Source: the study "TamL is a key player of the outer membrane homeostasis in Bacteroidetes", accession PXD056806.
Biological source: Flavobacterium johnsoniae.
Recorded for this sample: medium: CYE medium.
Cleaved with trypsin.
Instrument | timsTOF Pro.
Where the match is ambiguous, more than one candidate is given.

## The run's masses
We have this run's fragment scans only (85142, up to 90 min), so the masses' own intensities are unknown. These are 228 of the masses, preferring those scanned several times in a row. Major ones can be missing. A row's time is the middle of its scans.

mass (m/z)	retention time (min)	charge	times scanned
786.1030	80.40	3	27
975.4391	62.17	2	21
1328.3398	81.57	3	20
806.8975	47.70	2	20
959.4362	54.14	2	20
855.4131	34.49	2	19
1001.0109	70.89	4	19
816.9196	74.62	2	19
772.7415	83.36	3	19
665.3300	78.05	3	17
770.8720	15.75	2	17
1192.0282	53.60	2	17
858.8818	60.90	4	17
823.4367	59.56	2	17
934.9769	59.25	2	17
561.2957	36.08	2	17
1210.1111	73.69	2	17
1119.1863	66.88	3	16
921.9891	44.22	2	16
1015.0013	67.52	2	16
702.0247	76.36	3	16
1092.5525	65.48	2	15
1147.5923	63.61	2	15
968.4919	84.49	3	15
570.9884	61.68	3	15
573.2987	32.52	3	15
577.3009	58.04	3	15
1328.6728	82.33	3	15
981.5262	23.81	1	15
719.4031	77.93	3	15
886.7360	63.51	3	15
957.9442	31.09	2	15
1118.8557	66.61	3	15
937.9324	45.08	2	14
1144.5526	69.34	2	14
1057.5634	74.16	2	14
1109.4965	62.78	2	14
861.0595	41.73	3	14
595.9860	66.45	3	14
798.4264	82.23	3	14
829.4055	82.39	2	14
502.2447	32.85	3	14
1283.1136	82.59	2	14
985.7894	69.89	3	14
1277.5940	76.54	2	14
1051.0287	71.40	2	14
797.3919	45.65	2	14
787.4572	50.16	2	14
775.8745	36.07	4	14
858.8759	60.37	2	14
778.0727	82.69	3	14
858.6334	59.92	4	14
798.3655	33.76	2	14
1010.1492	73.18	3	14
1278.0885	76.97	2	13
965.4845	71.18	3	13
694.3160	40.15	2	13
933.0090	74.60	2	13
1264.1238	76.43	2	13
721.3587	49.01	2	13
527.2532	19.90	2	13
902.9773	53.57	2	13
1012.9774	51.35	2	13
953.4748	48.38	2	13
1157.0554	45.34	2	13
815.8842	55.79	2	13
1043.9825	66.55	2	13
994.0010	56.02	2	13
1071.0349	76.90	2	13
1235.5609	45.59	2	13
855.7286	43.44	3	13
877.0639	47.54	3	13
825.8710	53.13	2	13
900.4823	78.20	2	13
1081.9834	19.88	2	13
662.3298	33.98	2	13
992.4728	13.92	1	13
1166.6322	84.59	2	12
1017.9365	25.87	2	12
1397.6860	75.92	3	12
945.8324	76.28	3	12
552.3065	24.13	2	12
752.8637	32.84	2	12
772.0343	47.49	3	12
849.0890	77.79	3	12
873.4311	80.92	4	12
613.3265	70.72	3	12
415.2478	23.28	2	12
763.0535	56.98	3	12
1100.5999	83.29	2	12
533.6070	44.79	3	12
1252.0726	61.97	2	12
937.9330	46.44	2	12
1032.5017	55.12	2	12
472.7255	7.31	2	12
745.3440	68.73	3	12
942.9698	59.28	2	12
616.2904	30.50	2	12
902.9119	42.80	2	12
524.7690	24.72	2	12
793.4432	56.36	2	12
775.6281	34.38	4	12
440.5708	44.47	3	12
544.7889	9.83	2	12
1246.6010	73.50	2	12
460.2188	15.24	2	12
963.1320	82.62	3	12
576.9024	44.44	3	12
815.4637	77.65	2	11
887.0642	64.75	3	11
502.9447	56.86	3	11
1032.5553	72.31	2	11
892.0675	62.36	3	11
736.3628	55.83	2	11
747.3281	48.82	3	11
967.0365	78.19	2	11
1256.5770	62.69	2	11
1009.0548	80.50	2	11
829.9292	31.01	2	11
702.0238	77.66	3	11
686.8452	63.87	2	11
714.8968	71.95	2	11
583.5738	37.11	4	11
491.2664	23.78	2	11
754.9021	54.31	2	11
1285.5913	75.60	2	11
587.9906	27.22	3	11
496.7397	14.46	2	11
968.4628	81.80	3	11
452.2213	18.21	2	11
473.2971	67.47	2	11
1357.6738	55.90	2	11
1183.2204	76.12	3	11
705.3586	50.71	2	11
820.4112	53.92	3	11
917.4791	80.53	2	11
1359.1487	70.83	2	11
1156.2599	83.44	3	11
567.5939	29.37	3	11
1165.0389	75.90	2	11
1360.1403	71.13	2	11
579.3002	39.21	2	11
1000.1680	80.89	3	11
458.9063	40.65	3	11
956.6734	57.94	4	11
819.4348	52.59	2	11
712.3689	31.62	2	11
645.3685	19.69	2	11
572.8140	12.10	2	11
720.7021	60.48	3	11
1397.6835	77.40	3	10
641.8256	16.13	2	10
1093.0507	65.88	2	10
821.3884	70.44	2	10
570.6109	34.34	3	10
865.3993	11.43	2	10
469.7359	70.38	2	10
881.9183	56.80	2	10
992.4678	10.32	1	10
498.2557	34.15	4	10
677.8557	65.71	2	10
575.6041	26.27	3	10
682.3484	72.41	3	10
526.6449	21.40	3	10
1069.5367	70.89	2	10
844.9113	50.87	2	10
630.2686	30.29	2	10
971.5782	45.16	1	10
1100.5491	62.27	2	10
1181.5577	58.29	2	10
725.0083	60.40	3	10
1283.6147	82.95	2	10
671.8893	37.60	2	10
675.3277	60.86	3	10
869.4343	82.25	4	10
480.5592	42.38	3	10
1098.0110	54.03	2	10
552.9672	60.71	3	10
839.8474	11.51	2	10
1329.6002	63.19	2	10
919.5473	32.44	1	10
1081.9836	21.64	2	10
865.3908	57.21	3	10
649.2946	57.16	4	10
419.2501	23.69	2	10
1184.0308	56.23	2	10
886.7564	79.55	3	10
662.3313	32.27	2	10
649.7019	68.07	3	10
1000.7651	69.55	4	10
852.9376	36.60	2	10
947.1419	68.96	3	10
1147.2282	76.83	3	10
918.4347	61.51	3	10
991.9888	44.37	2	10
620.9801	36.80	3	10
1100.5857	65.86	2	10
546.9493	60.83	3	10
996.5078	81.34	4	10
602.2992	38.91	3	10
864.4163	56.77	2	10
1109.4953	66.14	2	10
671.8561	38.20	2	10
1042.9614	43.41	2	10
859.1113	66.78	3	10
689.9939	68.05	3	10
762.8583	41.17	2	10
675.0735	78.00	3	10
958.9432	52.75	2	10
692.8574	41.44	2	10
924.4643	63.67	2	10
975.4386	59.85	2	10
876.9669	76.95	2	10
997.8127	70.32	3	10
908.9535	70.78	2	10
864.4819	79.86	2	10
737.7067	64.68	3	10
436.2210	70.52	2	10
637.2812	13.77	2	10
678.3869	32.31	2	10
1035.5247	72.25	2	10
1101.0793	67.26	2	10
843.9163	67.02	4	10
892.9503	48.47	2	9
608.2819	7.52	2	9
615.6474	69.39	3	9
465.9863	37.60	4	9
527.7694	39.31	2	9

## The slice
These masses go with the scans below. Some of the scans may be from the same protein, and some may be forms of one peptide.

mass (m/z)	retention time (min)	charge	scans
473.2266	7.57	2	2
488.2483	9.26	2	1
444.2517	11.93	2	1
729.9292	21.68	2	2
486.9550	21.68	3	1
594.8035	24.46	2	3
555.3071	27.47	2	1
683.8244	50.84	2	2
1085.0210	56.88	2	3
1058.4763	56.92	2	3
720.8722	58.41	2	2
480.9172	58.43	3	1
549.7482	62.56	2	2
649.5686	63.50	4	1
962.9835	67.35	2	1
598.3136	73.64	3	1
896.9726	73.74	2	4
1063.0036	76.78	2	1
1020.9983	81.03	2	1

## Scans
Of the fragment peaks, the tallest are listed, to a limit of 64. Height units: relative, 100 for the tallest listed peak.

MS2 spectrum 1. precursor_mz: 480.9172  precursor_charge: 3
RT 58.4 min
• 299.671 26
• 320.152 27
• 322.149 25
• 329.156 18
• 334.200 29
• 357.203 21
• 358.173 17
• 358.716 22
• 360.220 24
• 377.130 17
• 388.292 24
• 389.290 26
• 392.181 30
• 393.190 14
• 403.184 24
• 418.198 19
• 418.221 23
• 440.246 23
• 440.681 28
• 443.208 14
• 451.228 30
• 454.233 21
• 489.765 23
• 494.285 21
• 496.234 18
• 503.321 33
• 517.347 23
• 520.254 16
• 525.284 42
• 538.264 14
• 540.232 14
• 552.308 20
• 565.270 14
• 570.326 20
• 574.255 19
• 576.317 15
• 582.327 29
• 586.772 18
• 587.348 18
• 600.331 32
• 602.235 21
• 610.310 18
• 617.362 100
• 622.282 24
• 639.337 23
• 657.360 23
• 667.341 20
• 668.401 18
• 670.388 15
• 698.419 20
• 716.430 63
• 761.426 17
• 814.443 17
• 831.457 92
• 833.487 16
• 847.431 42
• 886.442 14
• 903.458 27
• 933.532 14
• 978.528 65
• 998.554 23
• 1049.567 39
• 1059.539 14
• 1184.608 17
Peaks accounted for: y3 +KIK at 388.292, y4 +D at 503.321, y5 +N at 617.362, y6 +V at 716.430, y6++ at 358.716, y7 +D at 831.457, y8 +F at 978.528, y8++ at 489.765, y9 +A at 1049.567, y9++ at 525.284, y11++ +DL at 639.337, b3 +YDL at 392.181, y5-NH3 at 600.331, y6-H2O at 698.419, int. NDK at 358.173
What it could be:
1. YDLAFDVNDKIK | very strong

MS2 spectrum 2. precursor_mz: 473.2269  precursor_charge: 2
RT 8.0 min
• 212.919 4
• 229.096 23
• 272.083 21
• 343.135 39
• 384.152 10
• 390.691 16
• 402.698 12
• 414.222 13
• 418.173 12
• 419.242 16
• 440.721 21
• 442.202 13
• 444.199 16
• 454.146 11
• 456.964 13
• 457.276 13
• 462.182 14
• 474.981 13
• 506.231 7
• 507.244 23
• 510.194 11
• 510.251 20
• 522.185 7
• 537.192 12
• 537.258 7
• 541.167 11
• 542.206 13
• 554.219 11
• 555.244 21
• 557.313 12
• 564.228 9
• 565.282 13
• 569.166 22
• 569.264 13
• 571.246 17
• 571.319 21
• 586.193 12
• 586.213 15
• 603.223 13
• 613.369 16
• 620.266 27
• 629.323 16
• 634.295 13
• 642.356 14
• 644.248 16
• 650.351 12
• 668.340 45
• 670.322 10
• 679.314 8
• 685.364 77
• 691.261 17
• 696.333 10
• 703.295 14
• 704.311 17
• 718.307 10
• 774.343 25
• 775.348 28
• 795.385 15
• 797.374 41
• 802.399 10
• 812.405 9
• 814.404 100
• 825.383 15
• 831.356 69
Peaks accounted for: y4 at 457.276, y5 +N at 571.319, y6 +N at 685.364, y7 +E at 814.404, b5 at 603.223, y6-NH3 at 668.340, y7-NH3 at 797.374, b5-NH3 at 586.193, int. NNN at 343.135, int. NNNV at 442.202
What it could be:
1. MENNNVPK | very strong

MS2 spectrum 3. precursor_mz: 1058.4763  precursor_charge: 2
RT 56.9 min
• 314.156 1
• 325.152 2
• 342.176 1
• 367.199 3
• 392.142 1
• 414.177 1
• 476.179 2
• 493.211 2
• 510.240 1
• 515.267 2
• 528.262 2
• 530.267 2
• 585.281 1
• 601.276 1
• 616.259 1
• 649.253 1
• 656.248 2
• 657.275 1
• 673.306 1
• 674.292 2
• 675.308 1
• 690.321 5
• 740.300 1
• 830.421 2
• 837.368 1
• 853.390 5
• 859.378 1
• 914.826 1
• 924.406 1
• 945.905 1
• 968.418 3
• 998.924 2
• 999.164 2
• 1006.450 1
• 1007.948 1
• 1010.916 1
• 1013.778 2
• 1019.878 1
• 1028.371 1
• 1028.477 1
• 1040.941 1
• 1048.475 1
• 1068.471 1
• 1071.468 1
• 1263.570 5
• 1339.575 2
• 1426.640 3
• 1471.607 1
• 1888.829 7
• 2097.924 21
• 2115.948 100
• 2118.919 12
Peaks accounted for: y3 +GYK at 367.199, y9 at 1048.475, y11 +NT at 1263.570, y12 +Y at 1426.640, y14++ +QY at 859.378, y16 +NG at 1888.829, b3 +NIN at 342.176, b6 +GQY at 690.321, b7 +Y at 853.390, b9 +NT at 1068.471, b3-NH3 at 325.152, b5-NH3 at 510.240, b6-NH3 at 673.306, p at 2115.948
What it could be:
1. NINGQYYNTSMNTTFGYK | strong

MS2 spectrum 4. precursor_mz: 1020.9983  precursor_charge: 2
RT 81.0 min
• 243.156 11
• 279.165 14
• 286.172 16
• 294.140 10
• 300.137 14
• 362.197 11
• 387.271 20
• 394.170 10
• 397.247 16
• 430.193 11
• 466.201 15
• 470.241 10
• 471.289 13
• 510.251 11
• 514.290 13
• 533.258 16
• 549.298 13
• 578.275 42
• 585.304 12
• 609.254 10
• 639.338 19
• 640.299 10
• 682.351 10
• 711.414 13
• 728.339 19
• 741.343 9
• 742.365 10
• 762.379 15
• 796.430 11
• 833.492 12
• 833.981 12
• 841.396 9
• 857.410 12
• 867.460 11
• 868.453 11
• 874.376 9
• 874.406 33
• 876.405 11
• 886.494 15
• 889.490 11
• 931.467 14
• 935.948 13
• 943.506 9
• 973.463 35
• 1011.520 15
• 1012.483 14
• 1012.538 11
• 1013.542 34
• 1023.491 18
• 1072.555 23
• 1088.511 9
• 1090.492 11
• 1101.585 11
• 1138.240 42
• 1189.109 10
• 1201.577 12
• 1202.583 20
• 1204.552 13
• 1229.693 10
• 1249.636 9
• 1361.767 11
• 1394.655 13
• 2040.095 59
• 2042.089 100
Peaks accounted for: y5 at 640.299, y7 +FS at 874.406, y8 +V at 973.463, y9 +D at 1088.511, y10 +L at 1201.577, b3 +TAL at 286.172, b5 +EY at 578.275, b6 +Y at 741.343, p-NH3++ at 1012.483
What it could be:
1. TALEYYVLDVFSNESYK | very strong

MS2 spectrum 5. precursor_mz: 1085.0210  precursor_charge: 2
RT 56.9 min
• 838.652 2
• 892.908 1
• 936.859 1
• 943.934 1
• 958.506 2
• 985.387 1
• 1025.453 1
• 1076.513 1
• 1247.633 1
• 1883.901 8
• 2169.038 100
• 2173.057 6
Peaks accounted for: y8 at 958.506, y18 at 1883.901, p-NH3++ at 1076.513, p at 2169.038
What it could be:
1. WVPGEGGGDVWAPENTDKVR | weak

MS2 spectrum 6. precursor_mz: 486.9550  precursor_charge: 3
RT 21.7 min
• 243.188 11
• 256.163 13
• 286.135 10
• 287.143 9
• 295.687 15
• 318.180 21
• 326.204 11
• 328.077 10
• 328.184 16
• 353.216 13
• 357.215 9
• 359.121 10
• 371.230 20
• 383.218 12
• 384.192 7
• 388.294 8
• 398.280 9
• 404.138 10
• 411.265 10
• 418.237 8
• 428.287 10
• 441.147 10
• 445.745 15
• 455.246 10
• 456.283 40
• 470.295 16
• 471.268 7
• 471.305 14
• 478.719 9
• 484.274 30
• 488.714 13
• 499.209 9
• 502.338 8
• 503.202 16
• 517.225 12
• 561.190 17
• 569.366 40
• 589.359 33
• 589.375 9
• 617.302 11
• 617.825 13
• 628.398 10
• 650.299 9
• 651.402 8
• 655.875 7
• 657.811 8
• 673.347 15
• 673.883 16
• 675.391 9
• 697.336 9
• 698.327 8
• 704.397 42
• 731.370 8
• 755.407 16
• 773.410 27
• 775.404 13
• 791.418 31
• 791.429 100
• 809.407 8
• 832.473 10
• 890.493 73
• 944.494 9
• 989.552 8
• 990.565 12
Peaks accounted for: y3 +LKK at 388.294, y4 +N at 502.338, y5 +S at 589.375, y6 +D at 704.397, y7 +S at 791.429, y8 +V at 890.493, y8++ at 445.745, y9 +V at 989.552, b3 +LKE at 371.230, b4 +V at 470.295, b5 +V at 569.366, y7-H2O at 773.410, b3-H2O at 353.216, b6-NH3 at 651.402, b6-NH3++ at 326.204, int. KEV at 357.215, int. KEVV at 456.283
What it could be:
1. LKEVVVSDSNLKK | very strong

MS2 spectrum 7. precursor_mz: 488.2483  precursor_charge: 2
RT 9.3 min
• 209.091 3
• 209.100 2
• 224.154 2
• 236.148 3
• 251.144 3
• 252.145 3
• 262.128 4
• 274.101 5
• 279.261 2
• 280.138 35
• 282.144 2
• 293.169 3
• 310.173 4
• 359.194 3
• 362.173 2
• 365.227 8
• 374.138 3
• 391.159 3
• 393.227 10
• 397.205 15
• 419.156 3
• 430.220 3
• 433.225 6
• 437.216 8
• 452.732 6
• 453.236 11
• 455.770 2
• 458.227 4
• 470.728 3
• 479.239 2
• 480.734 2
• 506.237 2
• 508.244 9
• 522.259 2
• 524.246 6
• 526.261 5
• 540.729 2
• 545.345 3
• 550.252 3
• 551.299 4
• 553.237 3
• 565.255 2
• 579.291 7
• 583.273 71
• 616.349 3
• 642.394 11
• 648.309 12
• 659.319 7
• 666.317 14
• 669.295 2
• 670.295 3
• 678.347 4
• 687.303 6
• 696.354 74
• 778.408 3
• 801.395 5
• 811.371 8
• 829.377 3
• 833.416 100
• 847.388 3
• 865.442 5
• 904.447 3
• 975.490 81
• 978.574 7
Peaks accounted for: y2 +YK at 310.173, y3 +S at 397.205, y5 +GE at 583.273, y6 +I at 696.354, y7 +H at 833.416, y8 +A at 904.447, y8++ at 452.732, b3 +AAH at 280.138, b4 +I at 393.227, b6 +GE at 579.291, b7 +S at 666.317, b8 +Y at 829.377, y4-H2O at 508.244, y5-H2O at 565.255, y6-H2O at 678.347, b3-H2O at 262.128, b7-H2O at 648.309, b8-H2O at 811.371, a3 at 252.145, a4 at 365.227, p-H2O++ at 479.239, p at 975.490, int. AH at 209.100, int. GES at 274.101
What it could be:
1. AAHIGESYK | very strong

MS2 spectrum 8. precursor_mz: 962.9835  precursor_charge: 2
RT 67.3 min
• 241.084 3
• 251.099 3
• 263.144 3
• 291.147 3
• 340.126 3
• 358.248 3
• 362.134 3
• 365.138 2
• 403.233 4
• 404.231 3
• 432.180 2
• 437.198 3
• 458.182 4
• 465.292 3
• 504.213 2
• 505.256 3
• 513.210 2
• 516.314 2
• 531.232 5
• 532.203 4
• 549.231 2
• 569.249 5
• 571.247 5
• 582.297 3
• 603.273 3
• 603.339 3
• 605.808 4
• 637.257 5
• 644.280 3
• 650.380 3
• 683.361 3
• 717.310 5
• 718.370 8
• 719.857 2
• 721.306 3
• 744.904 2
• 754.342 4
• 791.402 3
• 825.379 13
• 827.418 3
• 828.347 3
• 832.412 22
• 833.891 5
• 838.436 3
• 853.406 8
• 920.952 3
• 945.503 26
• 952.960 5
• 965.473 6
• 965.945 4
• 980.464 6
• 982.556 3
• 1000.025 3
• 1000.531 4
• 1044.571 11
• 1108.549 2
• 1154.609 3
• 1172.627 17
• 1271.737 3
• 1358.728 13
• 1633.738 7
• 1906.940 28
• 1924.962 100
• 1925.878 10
Peaks accounted for: y3 +LDR at 403.233, y4 +I at 516.314, y5 +S at 603.339, y6 +D at 718.370, y7 +N at 832.412, y8 +L at 945.503, y9 +V at 1044.571, y10 +Q at 1172.627, y12 +SV at 1358.728, b2 +YS at 251.099, b9 at 980.464, y10-H2O at 1154.609, b5-H2O at 549.231, b6-NH3 at 637.257, p at 1924.962
What it could be:
1. YSTSQSVQVLNDSILDR | very strong

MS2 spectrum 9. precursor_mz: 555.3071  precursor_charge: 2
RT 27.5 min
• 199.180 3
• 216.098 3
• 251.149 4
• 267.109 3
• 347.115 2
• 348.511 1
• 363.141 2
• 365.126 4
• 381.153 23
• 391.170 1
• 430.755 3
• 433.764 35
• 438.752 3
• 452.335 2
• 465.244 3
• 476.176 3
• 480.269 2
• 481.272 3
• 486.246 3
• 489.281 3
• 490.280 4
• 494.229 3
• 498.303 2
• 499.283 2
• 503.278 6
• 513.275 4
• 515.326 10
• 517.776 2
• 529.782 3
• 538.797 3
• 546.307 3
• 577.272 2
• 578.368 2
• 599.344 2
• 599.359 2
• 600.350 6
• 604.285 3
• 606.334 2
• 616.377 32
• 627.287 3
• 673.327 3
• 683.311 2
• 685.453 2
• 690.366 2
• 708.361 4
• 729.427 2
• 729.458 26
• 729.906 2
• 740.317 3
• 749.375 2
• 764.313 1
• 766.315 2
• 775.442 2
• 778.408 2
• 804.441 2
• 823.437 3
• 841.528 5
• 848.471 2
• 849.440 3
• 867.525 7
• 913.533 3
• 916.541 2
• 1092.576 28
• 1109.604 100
Peaks accounted for: y4 at 515.326, y5 +T at 616.377, y6 +I at 729.458, y7++ +H at 433.764, b3 +NEH at 381.153, b4 +I at 494.229, b6 +TL at 708.361, y4-NH3 at 498.303, y5-NH3 at 599.344, y8-H2O++ at 489.281, b3-H2O at 363.141, b5-H2O at 577.272, b6-H2O at 690.366, b7-NH3 at 804.441, a2 at 216.098, p-H2O++ at 546.307, p at 1109.604
What it could be:
1. NEHITLINR | very strong

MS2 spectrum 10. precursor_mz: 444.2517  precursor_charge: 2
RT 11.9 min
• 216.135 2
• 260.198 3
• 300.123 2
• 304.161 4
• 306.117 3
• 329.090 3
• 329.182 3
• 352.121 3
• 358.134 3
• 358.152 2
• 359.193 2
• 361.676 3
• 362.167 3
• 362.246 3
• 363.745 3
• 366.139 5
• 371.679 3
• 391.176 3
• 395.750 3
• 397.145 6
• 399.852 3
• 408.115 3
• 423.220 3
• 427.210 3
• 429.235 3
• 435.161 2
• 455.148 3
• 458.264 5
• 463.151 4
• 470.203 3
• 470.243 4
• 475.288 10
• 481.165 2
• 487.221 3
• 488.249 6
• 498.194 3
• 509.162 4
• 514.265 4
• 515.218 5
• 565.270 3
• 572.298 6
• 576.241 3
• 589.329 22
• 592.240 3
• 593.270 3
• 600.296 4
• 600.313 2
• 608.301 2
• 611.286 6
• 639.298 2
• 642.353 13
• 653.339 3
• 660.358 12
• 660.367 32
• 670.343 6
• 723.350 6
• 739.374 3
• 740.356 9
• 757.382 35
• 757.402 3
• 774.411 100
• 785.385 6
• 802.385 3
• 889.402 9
Peaks accounted for: y2 +LK at 260.198, y4 +NT at 475.288, y5 +N at 589.329, y6 +A at 660.367, y7 +N at 774.411, y4-NH3 at 458.264, y5-NH3 at 572.298, y6-H2O at 642.353, y7-NH3 at 757.382, int. NTL at 329.182
What it could be:
1. INANNTLK | strong

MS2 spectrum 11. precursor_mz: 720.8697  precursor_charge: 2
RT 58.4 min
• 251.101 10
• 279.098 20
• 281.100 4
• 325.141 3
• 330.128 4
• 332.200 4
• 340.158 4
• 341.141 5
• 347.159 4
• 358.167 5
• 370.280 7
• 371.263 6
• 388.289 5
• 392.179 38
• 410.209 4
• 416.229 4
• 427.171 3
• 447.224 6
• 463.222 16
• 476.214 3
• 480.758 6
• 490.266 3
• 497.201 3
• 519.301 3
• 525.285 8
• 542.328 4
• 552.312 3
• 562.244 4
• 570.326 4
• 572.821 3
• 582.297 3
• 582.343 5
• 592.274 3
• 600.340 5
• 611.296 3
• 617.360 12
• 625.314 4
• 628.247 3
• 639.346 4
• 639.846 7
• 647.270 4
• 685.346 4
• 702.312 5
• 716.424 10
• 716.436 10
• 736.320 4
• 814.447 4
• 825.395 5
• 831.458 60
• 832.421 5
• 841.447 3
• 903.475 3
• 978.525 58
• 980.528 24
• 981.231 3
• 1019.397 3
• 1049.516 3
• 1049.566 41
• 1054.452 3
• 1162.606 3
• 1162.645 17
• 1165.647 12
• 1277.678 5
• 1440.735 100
Same neutral mass as scan 1, at another charge and at about the same time. The peaks in common include scan 1's y3, y5, y6, y7, y8, y9, y9++ and y11++.
Peaks accounted for: y3 +KIK at 388.289, y5 +ND at 617.360, y6 +V at 716.424, y7 +D at 831.458, y7++ at 416.229, y8 +F at 978.525, y9 +A at 1049.566, y9++ at 525.285, y10 +L at 1162.645, y11 +D at 1277.678, y11++ at 639.346, b2 +YD at 279.098, b3 +L at 392.179, b4 +A at 463.222, y3-H2O at 370.280, y3-NH3 at 371.263, y5-NH3 at 600.340, y7-NH3 at 814.447, y8-H2O++ at 480.758, y10-H2O++ at 572.821, b5-H2O at 592.274, a2 at 251.101, p at 1440.735, int. LAF at 332.200, int. DLAF at 447.224, int. FDVN at 476.214
What it could be:
1. YDLAFDVNDKIK | very strong

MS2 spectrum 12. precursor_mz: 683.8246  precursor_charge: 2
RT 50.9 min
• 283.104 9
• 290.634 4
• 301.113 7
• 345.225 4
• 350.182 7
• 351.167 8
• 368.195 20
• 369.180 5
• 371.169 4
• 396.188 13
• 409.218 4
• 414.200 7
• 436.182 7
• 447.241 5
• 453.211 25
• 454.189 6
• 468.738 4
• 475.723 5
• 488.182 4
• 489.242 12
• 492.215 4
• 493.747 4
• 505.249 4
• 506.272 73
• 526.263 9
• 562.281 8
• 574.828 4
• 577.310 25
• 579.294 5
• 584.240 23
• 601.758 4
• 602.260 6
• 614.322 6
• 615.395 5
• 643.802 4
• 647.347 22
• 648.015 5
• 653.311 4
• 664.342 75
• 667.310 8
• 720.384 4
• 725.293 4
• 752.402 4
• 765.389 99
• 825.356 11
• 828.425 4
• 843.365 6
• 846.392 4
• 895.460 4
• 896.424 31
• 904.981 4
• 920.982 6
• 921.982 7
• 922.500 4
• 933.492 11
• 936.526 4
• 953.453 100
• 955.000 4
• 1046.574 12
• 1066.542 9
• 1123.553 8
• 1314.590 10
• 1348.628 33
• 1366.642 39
Peaks accounted for: y3 +SFR at 409.218, y4 +P at 506.272, y5 +A at 577.310, y6 +S at 664.342, y7 +T at 765.389, y8 +M at 896.424, y9 +G at 953.453, y10 +L at 1066.542, y11 +G at 1123.553, y11++ at 562.281, b3 +ENG at 301.113, b4 +L at 414.200, b6 +GM at 602.260, y4-NH3 at 489.242, b3-H2O at 283.104, b4-H2O at 396.188, b5-H2O at 453.211, b5-NH3 at 454.189, b9-H2O at 843.365, p at 1366.642
What it could be:
1. ENGLGMTSAPSFR | very strong

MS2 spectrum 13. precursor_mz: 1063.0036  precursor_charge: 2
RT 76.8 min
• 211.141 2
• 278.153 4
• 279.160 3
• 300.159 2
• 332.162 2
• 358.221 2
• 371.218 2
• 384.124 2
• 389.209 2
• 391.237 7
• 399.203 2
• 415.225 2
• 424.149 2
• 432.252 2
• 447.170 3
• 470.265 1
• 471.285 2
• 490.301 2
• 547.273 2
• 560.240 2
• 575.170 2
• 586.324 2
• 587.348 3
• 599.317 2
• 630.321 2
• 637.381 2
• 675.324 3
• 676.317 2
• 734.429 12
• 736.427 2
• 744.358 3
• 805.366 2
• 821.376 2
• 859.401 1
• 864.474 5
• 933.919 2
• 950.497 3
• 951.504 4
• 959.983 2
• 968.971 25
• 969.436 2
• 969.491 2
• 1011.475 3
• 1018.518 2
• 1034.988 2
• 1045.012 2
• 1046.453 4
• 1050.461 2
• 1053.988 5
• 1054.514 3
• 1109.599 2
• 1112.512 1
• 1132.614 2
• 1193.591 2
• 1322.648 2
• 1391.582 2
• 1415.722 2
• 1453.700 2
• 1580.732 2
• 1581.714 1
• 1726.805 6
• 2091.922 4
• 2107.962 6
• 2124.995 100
Peaks accounted for: y2 +MK at 278.153, y3 +I at 391.237, y4 +V at 490.301, y5 +F at 637.381, y6 +P at 734.429, y8 +SE at 950.497, y10 +NE at 1193.591, y14 at 1726.805, y16++ +PI at 968.971, b4 at 399.203, b6 +FE at 675.324, b9 +EQN at 1046.453, b12 +ESE at 1391.582, y16-H2O++ at 959.983, p-H2O++ at 1053.988, p at 2124.995, int. PIFEEQ at 744.358
What it could be:
1. GMPIFEEQNESEPFVIMK | very strong

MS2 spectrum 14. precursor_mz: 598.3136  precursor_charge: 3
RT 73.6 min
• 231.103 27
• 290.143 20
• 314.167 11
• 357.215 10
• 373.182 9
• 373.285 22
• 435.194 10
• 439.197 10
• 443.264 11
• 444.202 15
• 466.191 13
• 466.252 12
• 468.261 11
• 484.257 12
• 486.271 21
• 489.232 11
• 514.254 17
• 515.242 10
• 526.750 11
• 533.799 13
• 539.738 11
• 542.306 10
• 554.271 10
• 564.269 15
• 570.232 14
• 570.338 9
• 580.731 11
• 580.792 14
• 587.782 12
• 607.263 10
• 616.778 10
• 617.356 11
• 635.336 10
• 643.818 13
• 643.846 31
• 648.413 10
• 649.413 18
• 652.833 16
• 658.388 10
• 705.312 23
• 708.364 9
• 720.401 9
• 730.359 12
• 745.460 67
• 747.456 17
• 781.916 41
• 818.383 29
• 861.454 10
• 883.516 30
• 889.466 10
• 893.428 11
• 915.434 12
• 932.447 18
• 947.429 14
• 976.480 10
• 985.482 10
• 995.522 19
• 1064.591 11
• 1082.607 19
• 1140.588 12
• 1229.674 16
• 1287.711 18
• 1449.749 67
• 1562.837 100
Peaks accounted for: y3 +LIK at 373.285, y5 +FQ at 648.413, y6 +P at 745.460, y9 +AEH at 1082.607, y10 +F at 1229.674, y11++ +G at 643.846, y12 +Y at 1449.749, y13 +I at 1562.837, y13++ at 781.916, b5 at 564.269, y9-H2O at 1064.591, y11-NH3++ at 635.336, b4-H2O at 489.232, int. YGFA at 439.197, int. PFQL at 486.271
What it could be:
1. TEIYGFAEHPFQLIK | very strong

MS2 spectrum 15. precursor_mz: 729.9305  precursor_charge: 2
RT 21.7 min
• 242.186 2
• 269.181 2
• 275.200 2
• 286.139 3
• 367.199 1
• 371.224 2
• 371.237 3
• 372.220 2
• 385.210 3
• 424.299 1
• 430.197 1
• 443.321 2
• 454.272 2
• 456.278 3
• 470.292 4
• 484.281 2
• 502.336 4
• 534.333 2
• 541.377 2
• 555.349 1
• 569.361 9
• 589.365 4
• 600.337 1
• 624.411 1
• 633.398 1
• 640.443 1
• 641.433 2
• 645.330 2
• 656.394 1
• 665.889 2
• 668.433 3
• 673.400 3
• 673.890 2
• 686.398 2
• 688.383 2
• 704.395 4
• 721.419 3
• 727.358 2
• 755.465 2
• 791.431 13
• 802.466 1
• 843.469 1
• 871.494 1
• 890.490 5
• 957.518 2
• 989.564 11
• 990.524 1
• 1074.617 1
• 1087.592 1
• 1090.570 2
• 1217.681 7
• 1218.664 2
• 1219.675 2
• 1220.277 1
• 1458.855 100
Same neutral mass as scan 6, at another charge and at about the same time. Shared peaks include scan 6's b4, b5, y4, y5, y6, y7, y8 and y9.
Peaks accounted for: y4 at 502.336, y5 +S at 589.365, y6 +D at 704.395, y7 +S at 791.431, y8 +V at 890.490, y9 +V at 989.564, y11 +EV at 1217.681, y12++ +K at 673.400, b2 +LK at 242.186, b3 +E at 371.224, b4 +V at 470.292, b5 +V at 569.361, b6 +V at 668.433, b7 +S at 755.465, b9 +DS at 957.518, y11-H2O++ at 600.337, a6 at 640.443, p-NH3++ at 721.419, p at 1458.855, int. KEVV at 456.278
What it could be:
1. LKEVVVSDSNLKK | very strong

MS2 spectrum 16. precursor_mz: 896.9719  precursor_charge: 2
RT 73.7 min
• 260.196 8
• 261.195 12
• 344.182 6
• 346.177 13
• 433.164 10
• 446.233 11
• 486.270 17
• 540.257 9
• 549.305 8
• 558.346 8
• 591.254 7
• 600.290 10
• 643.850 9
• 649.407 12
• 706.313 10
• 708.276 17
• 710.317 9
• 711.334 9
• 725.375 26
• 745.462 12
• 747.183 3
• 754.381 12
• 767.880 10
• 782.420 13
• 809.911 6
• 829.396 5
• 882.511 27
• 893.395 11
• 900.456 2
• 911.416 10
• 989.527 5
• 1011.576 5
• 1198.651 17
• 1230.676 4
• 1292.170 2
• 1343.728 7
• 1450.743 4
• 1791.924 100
Peaks accounted for: y2 +IK at 260.196, y6 at 745.462, y7 +H at 882.511, y8 +E at 1011.576, y11++ +GFA at 643.850, y12++ +Y at 725.375, b3 +TEI at 344.182, b6 +YGF at 711.334, b8 +AE at 911.416, b8-H2O at 893.395, int. PFQL at 486.270
What it could be:
1. TEIYGFAEHPFQLIK | very strong

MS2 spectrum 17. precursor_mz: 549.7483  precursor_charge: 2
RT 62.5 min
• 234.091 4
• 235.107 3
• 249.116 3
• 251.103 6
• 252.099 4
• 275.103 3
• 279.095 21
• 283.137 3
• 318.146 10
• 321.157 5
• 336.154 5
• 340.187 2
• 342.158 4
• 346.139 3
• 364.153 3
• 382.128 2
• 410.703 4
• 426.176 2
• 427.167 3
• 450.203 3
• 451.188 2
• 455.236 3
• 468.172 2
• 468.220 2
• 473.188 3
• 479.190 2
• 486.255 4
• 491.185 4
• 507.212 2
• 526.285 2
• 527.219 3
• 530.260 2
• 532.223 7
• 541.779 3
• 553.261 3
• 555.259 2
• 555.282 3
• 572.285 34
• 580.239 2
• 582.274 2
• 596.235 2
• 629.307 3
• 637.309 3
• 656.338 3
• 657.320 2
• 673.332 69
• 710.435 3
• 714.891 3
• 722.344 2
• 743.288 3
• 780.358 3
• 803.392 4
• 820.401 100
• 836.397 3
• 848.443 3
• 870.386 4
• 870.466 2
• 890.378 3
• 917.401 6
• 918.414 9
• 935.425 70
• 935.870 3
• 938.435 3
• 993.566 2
Peaks accounted for: y4 at 572.285, y5 +T at 673.332, y6 +F at 820.401, y6++ at 410.703, y7 +D at 935.425, y7++ at 468.220, b2 +YD at 279.095, b4 +FT at 527.219, y2-NH3 at 321.157, y4-NH3 at 555.259, y7-NH3 at 918.414, b5-H2O at 596.235, a2 at 251.103, int. SF at 235.107, int. FTS-H2O at 318.146, int. FTS at 336.154, int. DFT-H2O at 346.139, int. DFT at 364.153
What it could be:
1. YDFTSFYR | very strong

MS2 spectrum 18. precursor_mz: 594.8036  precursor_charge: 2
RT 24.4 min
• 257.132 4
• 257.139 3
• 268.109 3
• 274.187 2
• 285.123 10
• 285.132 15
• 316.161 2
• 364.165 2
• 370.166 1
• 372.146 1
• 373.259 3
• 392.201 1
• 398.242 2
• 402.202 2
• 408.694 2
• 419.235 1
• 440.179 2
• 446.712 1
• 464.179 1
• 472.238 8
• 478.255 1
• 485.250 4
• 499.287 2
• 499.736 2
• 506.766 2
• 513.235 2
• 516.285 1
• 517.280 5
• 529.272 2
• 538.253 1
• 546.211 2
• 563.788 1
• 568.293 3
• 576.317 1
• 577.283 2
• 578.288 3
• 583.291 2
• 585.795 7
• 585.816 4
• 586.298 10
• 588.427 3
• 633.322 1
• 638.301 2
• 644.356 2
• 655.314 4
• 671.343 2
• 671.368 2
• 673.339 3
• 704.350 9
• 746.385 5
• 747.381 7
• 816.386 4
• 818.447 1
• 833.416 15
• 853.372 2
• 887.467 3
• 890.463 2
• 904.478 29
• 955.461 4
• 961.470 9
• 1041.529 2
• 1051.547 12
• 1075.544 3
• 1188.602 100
Peaks accounted for: y5 at 516.285, y7 +TS at 704.350, y9 +SL at 904.478, y10 +F at 1051.547, b2 +HF at 285.132, b4 +SL at 485.250, b5 +T at 586.298, b6 +S at 673.339, b9 +PNA at 955.461, y4-NH3 at 402.202, b5-H2O at 568.293, b6-H2O at 655.314, b10-NH3++ at 513.235, a2 at 257.139, p-H2O++ at 585.795, p at 1188.602
What it could be:
1. HFSLTSPNASK | very strong

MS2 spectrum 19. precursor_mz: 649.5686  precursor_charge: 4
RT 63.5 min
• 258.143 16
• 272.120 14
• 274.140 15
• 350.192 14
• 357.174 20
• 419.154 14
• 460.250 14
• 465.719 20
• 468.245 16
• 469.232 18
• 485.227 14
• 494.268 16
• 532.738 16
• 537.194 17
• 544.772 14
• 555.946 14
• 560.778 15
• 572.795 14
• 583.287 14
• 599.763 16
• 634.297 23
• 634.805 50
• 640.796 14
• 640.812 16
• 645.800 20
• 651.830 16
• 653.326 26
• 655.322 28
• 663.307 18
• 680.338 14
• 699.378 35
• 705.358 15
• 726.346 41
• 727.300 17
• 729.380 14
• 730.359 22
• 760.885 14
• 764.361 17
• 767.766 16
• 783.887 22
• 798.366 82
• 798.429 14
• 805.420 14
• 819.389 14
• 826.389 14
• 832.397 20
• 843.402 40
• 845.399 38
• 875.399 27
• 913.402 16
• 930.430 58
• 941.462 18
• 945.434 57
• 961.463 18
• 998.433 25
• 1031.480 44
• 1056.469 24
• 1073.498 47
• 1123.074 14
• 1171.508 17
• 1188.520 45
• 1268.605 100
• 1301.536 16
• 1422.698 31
Peaks accounted for: y4 at 468.245, y7 +NNF at 843.402, y8 +S at 930.430, y8++ at 465.719, y9 +T at 1031.480, y10++ +I at 572.795, y18++ at 1073.498, b10++ at 560.778, b11++ +F at 634.297, b13++ +PS at 726.346, b15+++ +IT at 555.946, y7-NH3 at 826.389, y8-NH3 at 913.402
What it could be:
1. AAHIGESYKYFPSITSNNFTYGK | strong

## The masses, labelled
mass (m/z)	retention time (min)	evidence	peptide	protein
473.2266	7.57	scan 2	MENNNVPK	hemA1
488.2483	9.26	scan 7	AAHIGESYK	TonB-dependent receptor (A5FNU5)
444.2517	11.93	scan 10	INANNTLK	TonB-dependent receptor (A5FNU5)
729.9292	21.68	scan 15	LKEVVVSDSNLKK	TonB-dependent receptor (A5FNU5)
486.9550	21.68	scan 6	LKEVVVSDSNLKK	TonB-dependent receptor (A5FNU5)
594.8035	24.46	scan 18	HFSLTSPNASK	TonB-dependent receptor (A5FNU5)
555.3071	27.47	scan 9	NEHITLINR	hemA1
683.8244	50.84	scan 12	ENGLGMTSAPSFR	TonB-dependent receptor (A5FNU5)
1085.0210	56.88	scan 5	WVPGEGGGDVWAPENTDKVR (uncertain)	TonB-dependent receptor (A5FNU5), if the peptide is right
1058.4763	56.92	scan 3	NINGQYYNTSMNTTFGYK	TonB-dependent receptor (A5FNU5)
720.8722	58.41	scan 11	YDLAFDVNDKIK	TonB-dependent receptor (A5FNU5)
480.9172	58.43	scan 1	YDLAFDVNDKIK	TonB-dependent receptor (A5FNU5)
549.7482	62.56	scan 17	YDFTSFYR	TonB-dependent receptor (A5FNU5)
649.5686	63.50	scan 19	AAHIGESYKYFPSITSNNFTYGK	TonB-dependent receptor (A5FNU5)
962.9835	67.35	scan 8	YSTSQSVQVLNDSILDR	TonB-dependent receptor (A5FNU5)
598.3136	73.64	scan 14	TEIYGFAEHPFQLIK	hemA1
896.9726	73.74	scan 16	TEIYGFAEHPFQLIK	hemA1
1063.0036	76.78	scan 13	GMPIFEEQNESEPFVIMK	Phenazine biosynthesis protein PhzF family (A5FLM5)
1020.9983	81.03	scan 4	TALEYYVLDVFSNESYK	Phenazine biosynthesis protein PhzF family (A5FLM5)

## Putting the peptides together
- Scans 1, 3, 6, 7, 8, 10, 11, 12, 15, 17, 18 and 19: 10 peptides of TonB-dependent receptor (Fjoh_0091, A5FNU5). These scans cover residues 15-44, 63-75, 196-221, 232-242, 269-291, 299-310 and 375-382 of its 607 residues. Scan 5 may belong here too.
- Scans 2, 9, 14 and 16: 3 peptides of Glutamyl-tRNA reductase 1 (hemA1, A5FLE3). These scans cover residues 1-8, 61-75 and 211-219 of its 416 residues.
- Scans 4 and 13: 2 peptides of Phenazine biosynthesis protein PhzF family (Fjoh_0855, A5FLM5). These scans cover residues 5-21 and 93-110 of its 300 residues.